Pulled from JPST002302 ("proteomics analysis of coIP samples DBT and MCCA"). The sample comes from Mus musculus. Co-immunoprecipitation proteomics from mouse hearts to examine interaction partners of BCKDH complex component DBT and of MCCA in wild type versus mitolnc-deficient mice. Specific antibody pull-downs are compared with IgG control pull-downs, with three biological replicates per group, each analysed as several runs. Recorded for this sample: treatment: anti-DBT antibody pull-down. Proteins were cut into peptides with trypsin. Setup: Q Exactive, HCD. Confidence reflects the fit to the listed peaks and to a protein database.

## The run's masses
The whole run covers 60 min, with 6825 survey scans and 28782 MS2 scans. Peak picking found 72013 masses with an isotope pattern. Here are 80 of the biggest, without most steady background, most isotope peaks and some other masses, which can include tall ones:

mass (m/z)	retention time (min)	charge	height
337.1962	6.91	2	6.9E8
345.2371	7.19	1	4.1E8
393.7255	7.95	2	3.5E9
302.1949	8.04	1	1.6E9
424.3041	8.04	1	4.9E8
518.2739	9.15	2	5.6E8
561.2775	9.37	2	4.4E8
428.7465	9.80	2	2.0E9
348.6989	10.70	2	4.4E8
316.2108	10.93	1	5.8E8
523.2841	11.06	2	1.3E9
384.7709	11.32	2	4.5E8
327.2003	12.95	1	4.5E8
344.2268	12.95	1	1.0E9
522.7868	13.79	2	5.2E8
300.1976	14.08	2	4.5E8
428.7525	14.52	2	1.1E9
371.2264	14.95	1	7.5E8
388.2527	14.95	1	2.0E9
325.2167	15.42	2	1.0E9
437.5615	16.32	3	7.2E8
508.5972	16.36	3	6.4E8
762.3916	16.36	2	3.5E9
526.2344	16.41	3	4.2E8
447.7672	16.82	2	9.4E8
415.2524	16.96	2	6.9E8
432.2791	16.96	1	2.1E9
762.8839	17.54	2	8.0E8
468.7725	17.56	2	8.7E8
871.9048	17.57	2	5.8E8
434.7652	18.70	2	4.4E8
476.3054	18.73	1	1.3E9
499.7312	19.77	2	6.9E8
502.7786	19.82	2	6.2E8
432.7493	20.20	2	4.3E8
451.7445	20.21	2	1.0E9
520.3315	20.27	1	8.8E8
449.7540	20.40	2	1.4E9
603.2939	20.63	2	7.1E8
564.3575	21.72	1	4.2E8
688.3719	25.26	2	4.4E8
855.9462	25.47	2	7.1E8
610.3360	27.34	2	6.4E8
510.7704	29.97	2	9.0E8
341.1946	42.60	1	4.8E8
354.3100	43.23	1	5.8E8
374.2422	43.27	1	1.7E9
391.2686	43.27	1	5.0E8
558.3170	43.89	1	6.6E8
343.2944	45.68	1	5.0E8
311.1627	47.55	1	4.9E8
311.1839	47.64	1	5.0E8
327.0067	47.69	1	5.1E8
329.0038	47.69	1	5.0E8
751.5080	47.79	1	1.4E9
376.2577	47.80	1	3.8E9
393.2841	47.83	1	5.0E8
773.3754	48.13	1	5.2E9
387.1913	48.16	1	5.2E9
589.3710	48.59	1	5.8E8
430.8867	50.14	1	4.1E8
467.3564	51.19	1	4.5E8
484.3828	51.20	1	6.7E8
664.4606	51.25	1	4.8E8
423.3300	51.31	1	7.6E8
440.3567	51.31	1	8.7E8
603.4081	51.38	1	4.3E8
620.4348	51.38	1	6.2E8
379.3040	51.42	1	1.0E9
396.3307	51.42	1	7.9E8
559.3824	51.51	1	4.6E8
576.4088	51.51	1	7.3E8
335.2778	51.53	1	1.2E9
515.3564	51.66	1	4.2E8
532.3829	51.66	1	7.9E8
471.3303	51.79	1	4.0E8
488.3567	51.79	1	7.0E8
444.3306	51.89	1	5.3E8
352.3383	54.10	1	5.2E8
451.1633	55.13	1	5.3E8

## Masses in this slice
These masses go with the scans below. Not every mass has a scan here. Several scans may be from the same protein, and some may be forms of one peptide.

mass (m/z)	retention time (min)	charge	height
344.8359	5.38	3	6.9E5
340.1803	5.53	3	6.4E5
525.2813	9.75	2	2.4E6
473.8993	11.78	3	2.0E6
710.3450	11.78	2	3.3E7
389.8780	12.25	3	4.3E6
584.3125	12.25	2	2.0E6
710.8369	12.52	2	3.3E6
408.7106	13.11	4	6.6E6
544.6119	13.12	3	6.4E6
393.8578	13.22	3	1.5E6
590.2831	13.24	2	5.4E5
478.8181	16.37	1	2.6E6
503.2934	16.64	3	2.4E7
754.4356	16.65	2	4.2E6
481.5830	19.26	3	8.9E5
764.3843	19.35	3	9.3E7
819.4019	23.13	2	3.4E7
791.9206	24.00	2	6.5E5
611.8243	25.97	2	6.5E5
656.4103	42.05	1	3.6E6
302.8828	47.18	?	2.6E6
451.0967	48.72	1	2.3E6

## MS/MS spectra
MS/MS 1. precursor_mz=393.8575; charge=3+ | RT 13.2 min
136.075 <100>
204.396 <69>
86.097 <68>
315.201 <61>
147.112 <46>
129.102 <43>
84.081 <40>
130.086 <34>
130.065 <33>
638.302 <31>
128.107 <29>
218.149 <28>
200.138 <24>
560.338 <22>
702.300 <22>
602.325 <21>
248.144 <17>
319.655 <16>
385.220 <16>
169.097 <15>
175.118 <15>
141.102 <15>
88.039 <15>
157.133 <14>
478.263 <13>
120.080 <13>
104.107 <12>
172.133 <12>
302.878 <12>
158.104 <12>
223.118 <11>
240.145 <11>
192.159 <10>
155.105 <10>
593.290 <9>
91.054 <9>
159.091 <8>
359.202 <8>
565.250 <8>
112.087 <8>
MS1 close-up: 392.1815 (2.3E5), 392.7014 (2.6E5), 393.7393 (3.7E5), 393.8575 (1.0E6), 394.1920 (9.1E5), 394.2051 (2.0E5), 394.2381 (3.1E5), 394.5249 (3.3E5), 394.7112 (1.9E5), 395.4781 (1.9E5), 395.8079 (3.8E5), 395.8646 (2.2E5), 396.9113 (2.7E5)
Proposed peptide: M[Oxidation]RPWDYPAK
Chance of being right: 99%
Could also be: none found
Ion assignments:
K-NH3 immonium 84.081
D immonium 88.039
R-NH3 immonium 112.087
y1-H2O 129.102
y1-NH3 130.086
Y immonium 136.075
y1 147.112
y3++ 158.104
W immonium 159.091
y2-H2O 200.138
y2 218.149
b2-CH4SO 240.145
y3 315.201
y4 478.263
y5 593.290
b5-CH4SO 638.302
b5 702.300

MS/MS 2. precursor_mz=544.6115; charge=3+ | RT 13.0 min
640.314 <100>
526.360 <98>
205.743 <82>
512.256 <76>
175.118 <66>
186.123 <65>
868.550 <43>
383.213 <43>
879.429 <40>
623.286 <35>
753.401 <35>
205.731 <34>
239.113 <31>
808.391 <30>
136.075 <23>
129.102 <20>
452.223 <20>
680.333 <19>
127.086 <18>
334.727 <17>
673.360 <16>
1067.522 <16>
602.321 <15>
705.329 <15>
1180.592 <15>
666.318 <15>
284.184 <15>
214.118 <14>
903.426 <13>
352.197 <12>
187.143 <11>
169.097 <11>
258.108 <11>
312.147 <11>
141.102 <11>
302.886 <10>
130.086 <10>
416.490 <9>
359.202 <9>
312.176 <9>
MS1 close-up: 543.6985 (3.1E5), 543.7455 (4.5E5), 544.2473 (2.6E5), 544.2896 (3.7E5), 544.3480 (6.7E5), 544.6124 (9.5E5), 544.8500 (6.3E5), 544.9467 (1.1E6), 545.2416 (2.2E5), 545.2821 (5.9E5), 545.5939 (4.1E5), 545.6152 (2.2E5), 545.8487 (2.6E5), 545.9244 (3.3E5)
Proposed peptide: NVTHIDQALQEAHR
Chance of being right: 99%
Could also be: none found
Ion assignments:
y1 175.118
a2 186.123
b2 214.118
TH internal 239.113
QE internal 258.108
y5-NH3++ 312.147
y2 312.176
THI internal 352.197
y3 383.213
b4 452.223
y4 512.256
y5-NH3 623.286
y5 640.314
b6 680.333
y6 753.401
b7 808.391
b8 879.429
y9 1067.522
y10 1180.592

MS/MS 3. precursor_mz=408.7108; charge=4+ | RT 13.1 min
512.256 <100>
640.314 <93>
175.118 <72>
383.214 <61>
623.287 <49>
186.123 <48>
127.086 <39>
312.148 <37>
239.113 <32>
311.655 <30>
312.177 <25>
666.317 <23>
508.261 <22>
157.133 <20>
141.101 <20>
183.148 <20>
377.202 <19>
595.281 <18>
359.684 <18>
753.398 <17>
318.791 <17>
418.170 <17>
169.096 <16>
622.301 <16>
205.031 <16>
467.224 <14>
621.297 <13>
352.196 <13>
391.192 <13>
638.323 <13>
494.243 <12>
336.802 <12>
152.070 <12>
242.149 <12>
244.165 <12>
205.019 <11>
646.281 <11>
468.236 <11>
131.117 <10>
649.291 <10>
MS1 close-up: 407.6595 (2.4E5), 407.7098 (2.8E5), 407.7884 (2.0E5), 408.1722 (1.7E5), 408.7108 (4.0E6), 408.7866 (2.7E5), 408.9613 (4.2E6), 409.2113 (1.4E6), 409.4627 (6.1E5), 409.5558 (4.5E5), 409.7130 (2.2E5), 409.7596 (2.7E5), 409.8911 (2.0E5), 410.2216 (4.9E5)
The same neutral mass as scan 2, in a different charge state and at about the same time. Recurring here: that scan's y1, y2, y3, y4, y5 and y6.
Proposed peptide: NVTHIDQALQEAHR
Chance of being right: 90%
Could also be: none found
Ion assignments:
y1 175.118
a2 186.123
TH internal 239.113
LQ internal 242.149
y5-H2O++ 311.655
y5-NH3++ 312.148
y2 312.177
THI internal 352.196
y6++ 377.202
y3 383.214
THID internal 467.224
y8-NH3++ 468.236
y4-H2O 494.243
y4 512.256
y5-H2O 622.301
y5-NH3 623.287
y5 640.314
y6 753.398

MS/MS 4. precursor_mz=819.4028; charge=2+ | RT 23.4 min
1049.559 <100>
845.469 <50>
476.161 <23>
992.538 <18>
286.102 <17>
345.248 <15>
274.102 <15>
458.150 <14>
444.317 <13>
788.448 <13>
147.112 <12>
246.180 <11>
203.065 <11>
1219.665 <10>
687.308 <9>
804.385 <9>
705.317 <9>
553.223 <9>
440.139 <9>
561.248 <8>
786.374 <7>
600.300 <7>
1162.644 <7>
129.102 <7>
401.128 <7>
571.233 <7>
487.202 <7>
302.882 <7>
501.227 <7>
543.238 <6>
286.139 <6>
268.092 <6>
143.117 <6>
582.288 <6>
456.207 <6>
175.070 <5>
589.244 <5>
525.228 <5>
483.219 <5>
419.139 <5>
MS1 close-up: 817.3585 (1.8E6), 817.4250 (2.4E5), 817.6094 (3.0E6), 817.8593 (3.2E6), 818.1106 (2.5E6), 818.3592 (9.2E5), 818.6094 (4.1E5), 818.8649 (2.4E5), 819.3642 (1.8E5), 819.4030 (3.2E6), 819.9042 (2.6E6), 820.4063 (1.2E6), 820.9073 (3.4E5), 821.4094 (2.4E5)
Proposed peptide: [Formyl]-SSDTRAFGGGTEVVVK
Chance of being right: 70%
Could also be: S[Formyl]SDTRAFGGGTEVVVK 10%; SS[Formyl]DTRAFGGGTEVVVK 10%
Positional isomers that this scan does not fully resolve.
Ion assignments (top candidate):
y1-H2O 129.102
y1 147.112
a2 175.070
b2 203.065
y2 246.180
y3 345.248
b4-H2O 401.128
b4 419.139
y4 444.317
b12-NH3++ 589.244
y8 788.448
y9 845.469
y10 992.538
y12 1219.665

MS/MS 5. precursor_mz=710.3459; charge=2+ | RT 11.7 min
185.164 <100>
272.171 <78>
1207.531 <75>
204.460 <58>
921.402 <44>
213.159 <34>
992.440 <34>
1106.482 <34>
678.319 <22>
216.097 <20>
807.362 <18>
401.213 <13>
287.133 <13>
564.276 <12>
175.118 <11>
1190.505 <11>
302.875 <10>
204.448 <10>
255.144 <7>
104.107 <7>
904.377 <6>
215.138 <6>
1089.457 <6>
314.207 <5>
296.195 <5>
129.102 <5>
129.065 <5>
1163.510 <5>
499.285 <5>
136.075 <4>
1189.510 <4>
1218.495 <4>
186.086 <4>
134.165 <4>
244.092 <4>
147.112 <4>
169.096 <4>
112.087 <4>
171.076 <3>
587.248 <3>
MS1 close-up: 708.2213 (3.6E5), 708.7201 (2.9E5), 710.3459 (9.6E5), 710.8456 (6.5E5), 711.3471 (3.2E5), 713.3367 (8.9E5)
Proposed peptide: VITNANENYEPR
Chance of being right: 99%
Could also be: none found
Ion assignments:
R-NH3 immonium 112.087
Y immonium 136.075
y1 175.118
a2 185.164
NA internal 186.086
b2 213.159
IT internal 215.138
TN internal 216.097
NE internal 244.092
y2-NH3 255.144
y2 272.171
TNA internal 287.133
b3-H2O 296.195
b3 314.207
y3 401.213
b5 499.285
y4 564.276
y5 678.319
y6 807.362
y7-NH3 904.377
y7 921.402
y8 992.440
y9-NH3 1089.457
y9 1106.482
y10-H2O 1189.510
y10-NH3 1190.505
y10 1207.531

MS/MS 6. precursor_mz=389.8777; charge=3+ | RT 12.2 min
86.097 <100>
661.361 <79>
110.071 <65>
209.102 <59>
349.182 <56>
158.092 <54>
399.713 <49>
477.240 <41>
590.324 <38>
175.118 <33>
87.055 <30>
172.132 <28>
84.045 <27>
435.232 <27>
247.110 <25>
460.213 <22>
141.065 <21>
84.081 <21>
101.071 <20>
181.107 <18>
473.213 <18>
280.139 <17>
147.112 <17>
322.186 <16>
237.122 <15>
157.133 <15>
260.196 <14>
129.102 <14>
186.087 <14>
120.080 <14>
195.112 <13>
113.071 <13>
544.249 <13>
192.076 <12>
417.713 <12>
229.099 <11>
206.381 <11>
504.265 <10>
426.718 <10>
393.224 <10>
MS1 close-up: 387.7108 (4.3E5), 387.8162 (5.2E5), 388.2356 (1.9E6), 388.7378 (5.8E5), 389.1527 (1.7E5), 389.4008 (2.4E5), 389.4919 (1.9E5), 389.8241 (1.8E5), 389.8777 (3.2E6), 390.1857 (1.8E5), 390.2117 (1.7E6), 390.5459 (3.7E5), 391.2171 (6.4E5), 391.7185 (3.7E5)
Proposed peptide: NALAHALQSSR
Chance of being right: 99%
Could also be: none found
Ion assignments:
Q-NH3 immonium 84.045
L/I immonium 86.097
a1 87.055
Q immonium 101.071
H immonium 110.071
a2 158.092
y1 175.118
AH-CO internal 181.107
b2 186.087
AH internal 209.102
AHA internal 280.139
LAH internal 322.186
y3 349.182
ALAH internal 393.224
y7++ 399.713
y8-NH3++ 426.718
y8++ 435.232
y4-NH3 460.213
y4 477.240
y5 590.324
y6 661.361

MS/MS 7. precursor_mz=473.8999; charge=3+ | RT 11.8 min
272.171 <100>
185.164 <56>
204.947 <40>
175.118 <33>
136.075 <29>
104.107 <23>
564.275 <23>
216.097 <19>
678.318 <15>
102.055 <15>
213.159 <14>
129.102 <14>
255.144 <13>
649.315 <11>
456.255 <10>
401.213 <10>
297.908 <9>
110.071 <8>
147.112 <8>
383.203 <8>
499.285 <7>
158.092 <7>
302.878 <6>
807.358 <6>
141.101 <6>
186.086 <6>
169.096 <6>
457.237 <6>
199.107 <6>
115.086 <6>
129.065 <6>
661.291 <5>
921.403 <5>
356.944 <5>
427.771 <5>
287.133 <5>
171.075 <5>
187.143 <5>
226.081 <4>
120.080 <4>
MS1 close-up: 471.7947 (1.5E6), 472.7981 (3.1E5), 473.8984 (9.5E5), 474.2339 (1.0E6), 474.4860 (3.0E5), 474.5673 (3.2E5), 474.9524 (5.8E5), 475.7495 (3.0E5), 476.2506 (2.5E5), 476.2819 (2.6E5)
Same neutral mass as scan 5, at another charge and at about the same time. Shared peaks include scan 5's b5, y1, y2, y3, y4, y5, y6 and y7.
Proposed peptide: VITNANENYEPR
Chance of being right: 99%
Could also be: none found
Ion assignments:
E immonium 102.055
Y immonium 136.075
y1-NH3 158.092
y1 175.118
a2 185.164
NA internal 186.086
b2 213.159
TN internal 216.097
y2-NH3 255.144
y2 272.171
TNA internal 287.133
y3-H2O 383.203
y3 401.213
b5 499.285
y4 564.275
y5-NH3 661.291
y5 678.318
y6 807.358
y7 921.403

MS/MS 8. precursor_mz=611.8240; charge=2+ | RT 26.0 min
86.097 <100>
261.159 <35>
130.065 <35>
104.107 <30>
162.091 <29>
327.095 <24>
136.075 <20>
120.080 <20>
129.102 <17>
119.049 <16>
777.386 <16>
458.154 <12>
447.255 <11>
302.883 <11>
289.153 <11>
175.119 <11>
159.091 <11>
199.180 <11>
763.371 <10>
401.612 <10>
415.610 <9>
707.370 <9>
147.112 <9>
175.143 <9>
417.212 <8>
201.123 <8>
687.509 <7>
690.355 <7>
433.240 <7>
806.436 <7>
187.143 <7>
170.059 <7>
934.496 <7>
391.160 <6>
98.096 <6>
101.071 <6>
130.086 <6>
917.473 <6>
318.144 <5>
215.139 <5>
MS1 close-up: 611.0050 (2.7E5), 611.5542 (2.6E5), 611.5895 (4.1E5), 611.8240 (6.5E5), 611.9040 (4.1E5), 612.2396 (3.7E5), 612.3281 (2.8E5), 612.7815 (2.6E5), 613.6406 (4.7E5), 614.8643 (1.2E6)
Proposed peptide: [Delta:H(2)C(2)]-VYQVFENVAK
Chance of being right: 35%
Could also be: none found
Ion assignments:
a1 98.096
Q immonium 101.071
F immonium 120.080
y1-H2O 129.102
y1-NH3 130.086
Y immonium 136.075
y1 147.112
y2-NH3 201.123
a2 261.159
b2 289.153
FEN internal 391.160
b3 417.212
y6 707.370
y7 806.436
y8-NH3 917.473
y8 934.496

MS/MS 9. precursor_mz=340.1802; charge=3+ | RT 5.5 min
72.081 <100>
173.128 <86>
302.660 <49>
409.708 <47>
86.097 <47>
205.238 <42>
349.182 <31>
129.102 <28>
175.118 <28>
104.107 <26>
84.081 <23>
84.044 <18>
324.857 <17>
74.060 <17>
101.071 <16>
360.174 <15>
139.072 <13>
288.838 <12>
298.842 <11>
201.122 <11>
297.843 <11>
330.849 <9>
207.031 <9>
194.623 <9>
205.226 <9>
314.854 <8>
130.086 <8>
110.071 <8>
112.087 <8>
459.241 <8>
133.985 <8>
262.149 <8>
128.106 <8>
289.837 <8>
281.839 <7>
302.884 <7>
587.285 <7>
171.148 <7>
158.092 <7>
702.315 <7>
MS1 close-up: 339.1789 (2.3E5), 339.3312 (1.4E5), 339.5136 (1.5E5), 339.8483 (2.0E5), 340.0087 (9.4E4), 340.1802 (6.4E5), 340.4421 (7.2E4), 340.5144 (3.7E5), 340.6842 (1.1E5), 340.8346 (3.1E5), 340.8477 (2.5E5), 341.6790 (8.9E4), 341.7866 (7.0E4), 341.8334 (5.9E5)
Proposed peptide: TVVDSEGRR
Chance of being right: 99%
Could also be: none found
Ion assignments:
V immonium 72.081
a1 74.060
E-H2O immonium 84.044
R-NH3 immonium 112.087
y1-NH3 158.092
a2 173.128
y1 175.118
y3++ 194.623
b2 201.122
y5++ 302.660
y6++ 360.174
y7++ 409.708
y8++ 459.241
y5-NH3 587.285
y6-NH3 702.315

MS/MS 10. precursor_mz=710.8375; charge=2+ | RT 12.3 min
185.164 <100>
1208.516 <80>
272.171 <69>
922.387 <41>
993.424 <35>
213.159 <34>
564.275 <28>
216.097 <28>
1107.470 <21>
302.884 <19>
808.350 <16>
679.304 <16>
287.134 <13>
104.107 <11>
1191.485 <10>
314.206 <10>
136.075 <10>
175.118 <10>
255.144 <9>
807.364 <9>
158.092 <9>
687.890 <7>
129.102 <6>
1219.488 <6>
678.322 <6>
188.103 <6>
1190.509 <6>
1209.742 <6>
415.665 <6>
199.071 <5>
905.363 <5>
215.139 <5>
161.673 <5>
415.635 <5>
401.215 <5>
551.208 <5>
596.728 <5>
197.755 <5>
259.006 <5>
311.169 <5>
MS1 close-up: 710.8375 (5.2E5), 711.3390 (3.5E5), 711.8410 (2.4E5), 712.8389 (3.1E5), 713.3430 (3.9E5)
Against scan 7, this peptide measures about 0.98 Da heavier. Recurring here: scan 7's b2, y1, y2, y3 and y4. Shifted by that mass: that scan's y5 to 679.304, y6 to 808.350, y7 to 922.387.
Proposed peptide: VITNANEN[Deamidated]YEPR
Chance of being right: 95%
Could also be: none found
Ion assignments:
Y immonium 136.075
y1-NH3 158.092
y1 175.118
a2 185.164
TN-CO internal 188.103
b2 213.159
IT internal 215.139
TN internal 216.097
y2-NH3 255.144
y2 272.171
TNA internal 287.134
b3 314.206
y3 401.215
y4 564.275
y5 679.304
y6 808.350
y7-NH3 905.363
y7 922.387
y8 993.424
y9 1107.470
y10-H2O 1190.509
y10-NH3 1191.485
y10 1208.516

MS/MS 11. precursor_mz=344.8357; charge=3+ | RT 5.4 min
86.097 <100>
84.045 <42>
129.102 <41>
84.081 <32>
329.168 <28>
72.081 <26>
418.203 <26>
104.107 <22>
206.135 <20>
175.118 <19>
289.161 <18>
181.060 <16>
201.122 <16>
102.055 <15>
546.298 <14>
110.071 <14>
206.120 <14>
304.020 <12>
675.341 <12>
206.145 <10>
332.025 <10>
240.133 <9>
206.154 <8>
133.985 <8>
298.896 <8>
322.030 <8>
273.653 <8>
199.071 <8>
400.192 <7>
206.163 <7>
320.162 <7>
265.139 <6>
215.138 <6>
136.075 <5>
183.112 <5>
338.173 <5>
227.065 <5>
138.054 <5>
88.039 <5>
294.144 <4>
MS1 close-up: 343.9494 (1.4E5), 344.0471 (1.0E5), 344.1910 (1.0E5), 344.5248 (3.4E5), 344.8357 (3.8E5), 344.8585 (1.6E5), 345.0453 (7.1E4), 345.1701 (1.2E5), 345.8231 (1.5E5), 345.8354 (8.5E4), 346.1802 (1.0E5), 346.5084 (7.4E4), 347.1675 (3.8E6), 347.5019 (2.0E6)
Proposed peptide: EDIEKENR
Chance of being right: 99%
Could also be: none found
Ion assignments:
E-H2O immonium 84.045
K-NH3 immonium 84.081
L/I immonium 86.097
D immonium 88.039
a1 102.055
y1 175.118
b2-H2O 227.065
y4-NH3++ 265.139
y4++ 273.653
y2 289.161
y5-H2O++ 329.168
y5++ 338.173
y3-H2O 400.192
y3 418.203
y4 546.298
y5 675.341

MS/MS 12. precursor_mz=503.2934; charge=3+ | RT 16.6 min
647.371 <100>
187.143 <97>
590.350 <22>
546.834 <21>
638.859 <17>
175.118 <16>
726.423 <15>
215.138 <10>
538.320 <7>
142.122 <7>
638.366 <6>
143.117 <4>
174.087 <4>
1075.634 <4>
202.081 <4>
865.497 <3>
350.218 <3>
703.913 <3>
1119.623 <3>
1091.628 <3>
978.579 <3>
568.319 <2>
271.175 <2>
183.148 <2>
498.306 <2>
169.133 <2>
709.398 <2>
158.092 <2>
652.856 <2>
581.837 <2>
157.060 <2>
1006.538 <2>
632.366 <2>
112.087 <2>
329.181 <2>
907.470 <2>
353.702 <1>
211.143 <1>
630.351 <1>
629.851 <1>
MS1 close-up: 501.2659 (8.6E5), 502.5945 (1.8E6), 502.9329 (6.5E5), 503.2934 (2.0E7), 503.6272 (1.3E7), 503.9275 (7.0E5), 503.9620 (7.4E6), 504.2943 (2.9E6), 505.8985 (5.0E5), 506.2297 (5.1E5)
Proposed peptide: TINSPLRPNQVIR
Chance of being right: 99%
Could also be: none found
Ion assignments:
R-NH3 immonium 112.087
y1-NH3 158.092
NS-CO internal 174.087
y1 175.118
PL-CO internal 183.148
a2 187.143
NS internal 202.081
PL internal 211.143
b2 215.138
y2-NH3 271.175
b3 329.181
y8++ 498.306
y9-NH3++ 538.320
y9++ 546.834
y10-NH3++ 581.837
y10++ 590.350
y11-H2O++ 638.366
y11-NH3++ 638.859
y11++ 647.371
y12++ 703.913
y6-NH3 709.398
y6 726.423
y7-NH3 865.497
y8-NH3 978.579
y9-NH3 1075.634

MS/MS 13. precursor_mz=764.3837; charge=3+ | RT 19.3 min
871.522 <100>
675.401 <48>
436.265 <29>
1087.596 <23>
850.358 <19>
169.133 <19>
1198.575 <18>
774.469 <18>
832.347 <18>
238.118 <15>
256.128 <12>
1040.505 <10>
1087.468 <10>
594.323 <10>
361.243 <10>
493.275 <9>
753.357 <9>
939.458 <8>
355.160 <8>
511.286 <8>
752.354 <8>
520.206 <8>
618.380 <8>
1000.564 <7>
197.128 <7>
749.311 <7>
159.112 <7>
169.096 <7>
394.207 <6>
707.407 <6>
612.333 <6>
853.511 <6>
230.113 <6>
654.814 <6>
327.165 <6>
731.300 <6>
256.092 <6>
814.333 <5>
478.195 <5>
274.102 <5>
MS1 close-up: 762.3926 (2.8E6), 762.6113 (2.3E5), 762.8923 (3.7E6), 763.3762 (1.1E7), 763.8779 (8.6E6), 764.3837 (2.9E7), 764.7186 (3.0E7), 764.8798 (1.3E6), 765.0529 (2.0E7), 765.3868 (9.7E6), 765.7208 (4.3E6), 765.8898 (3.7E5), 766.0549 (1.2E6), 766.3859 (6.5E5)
Proposed peptide: ADSVM[Oxidation]TQTPASVSEPVGGTVTIK
Chance of being right: 75%
Could also be: none found
Ion assignments:
PA internal 169.096
PV-CO internal 169.133
PV internal 197.128
TQ internal 230.113
PAS-H2O internal 238.118
b3-H2O 256.092
PAS internal 256.128
b3 274.102
QTP internal 327.165
b4-H2O 355.160
y3 361.243
y9++ 436.265
M[Oxidation]TQT internal 478.195
PVGGTV internal 511.286
b5 520.206
y6 618.380
y7 675.401
b7-H2O 731.300
b7 749.311
y8 774.469
b8-H2O 832.347
b8 850.358
y9-H2O 853.511
y9 871.522
y10 1000.564
b11-H2O 1087.468
y11 1087.596

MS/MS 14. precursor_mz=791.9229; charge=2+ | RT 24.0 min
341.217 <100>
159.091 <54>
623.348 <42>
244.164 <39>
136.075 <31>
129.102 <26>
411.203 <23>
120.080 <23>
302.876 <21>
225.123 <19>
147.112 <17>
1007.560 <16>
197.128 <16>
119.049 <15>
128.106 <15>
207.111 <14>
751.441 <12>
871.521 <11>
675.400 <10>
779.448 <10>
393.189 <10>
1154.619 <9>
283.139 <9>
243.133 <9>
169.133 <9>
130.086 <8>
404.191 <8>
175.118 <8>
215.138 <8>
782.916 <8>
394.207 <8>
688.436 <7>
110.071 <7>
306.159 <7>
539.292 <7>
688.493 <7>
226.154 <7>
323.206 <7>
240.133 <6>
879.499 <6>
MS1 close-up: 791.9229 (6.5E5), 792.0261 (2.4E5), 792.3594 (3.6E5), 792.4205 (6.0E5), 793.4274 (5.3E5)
Proposed peptide: [Acetyl]-LSWFQQKPGQPPK
Chance of being right: 90%
Could also be: none found
Ion assignments:
F immonium 120.080
a1 128.106
y1-H2O 129.102
y1-NH3 130.086
y1 147.112
W immonium 159.091
a2 215.138
b2-H2O 225.123
y2-H2O 226.154
b2 243.133
y2 244.164
PGQ internal 283.139
y3-H2O 323.206
y3 341.217
FQQ internal 404.191
b3-H2O 411.203
y6 623.348
y7 751.441
parent-H2O++ 782.916
y8 879.499
y9 1007.560
y10 1154.619

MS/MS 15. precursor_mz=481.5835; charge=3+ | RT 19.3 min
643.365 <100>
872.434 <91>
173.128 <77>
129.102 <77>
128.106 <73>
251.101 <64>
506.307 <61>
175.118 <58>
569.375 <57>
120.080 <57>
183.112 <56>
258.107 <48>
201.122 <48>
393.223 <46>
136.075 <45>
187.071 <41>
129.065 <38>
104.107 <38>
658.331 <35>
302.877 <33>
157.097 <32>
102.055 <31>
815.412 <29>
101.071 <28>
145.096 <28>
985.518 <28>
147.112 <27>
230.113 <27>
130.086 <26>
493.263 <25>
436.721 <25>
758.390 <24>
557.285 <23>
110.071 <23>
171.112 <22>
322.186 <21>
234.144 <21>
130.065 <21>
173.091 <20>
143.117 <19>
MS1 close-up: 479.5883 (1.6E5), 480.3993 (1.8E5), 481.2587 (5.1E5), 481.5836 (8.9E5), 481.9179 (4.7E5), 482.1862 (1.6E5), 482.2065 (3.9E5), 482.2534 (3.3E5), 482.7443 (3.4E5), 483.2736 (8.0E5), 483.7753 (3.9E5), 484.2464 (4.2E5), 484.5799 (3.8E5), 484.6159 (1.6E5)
Proposed peptide: VTAGELGGN[Deamidated]HLAFR
Chance of being right: 99%
Could also be: none found
Ion assignments:
AG-CO internal 101.071
E immonium 102.055
H immonium 110.071
F immonium 120.080
AG internal 129.065
LG-CO internal 143.117
TA-CO internal 145.096
LG internal 171.112
TA internal 173.091
a2 173.128
y1 175.118
b2-H2O 183.112
GE internal 187.071
b2 201.122
TAG internal 230.113
AGE internal 258.107
y2 322.186
y3 393.223
y8++ 436.721
y9++ 493.263
y4 506.307
y5 643.365
y6 758.390
y7 815.412
y8 872.434
y9 985.518

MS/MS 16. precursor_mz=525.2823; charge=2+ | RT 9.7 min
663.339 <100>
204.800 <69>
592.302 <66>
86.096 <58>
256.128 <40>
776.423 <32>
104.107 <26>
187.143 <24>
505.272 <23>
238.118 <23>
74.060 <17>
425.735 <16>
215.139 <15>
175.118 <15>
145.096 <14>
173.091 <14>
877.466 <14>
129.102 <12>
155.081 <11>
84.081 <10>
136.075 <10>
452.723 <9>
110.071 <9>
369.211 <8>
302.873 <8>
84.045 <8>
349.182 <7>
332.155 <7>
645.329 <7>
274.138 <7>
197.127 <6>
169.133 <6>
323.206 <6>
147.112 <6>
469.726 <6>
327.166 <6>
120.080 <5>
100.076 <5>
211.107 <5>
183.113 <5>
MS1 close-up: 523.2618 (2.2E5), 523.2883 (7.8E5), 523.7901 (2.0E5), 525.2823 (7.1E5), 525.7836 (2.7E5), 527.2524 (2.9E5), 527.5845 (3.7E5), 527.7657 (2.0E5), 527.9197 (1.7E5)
Proposed peptide: ATTLADKSSR
Chance of being right: 75%
Could also be: none found
Ion assignments:
T immonium 74.060
K-NH3 immonium 84.081
L/I immonium 86.096
a2 145.096
b2-H2O 155.081
b2 173.091
y1 175.118
TL-CO internal 187.143
TL-H2O internal 197.127
TL internal 215.139
b3-H2O 256.128
b3 274.138
y3-NH3 332.155
y3 349.182
b4-H2O 369.211
y5 592.302
y6-H2O 645.329
y6 663.339
y7 776.423
y8 877.466

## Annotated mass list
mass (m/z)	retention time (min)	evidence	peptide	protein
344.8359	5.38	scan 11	EDIEKENR	Tnni3
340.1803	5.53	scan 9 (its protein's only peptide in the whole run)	TVVDSEGRR	Hax1 (rests on one peptide)
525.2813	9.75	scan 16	ATTLADKSSR (uncertain)	-
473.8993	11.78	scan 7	VITNANENYEPR	C1qb
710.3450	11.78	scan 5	VITNANENYEPR	C1qb
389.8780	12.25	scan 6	NALAHALQSSR	Myh6 (or a close relative)
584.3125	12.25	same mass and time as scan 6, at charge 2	NALAHALQSSR	Myh6 (or a close relative)
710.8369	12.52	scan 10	VITNANEN[Deamidated]YEPR	C1qb
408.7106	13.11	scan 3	NVTHIDQALQEAHR	Coq5
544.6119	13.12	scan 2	NVTHIDQALQEAHR	Coq5
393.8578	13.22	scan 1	M[Oxidation]RPWDYPAK	Mrps34
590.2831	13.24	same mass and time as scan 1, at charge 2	M[Oxidation]RPWDYPAK	Mrps34
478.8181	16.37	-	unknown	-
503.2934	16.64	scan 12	TINSPLRPNQVIR	C1qb
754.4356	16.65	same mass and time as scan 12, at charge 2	TINSPLRPNQVIR	C1qb
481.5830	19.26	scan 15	VTAGELGGN[Deamidated]HLAFR	Cbr4
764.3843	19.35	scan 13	ADSVM[Oxidation]TQTPASVSEPVGGTVTIK (uncertain)	-
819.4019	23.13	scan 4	[Formyl]-SSDTRAFGGGTEVVVK (site uncertain)	-
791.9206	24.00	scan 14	[Acetyl]-LSWFQQKPGQPPK	-
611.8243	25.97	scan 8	[Delta:H(2)C(2)]-VYQVFENVAK (only a guess)	Coq5, if the peptide is right
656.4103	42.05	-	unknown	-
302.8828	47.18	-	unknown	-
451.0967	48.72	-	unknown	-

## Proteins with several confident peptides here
- Scans 5, 7, 10 and 12: 2 peptides of Complement C1q subcomponent subunit B (C1qb, P14106). These scans cover residues 127-139 and 143-154 of its 253 residues.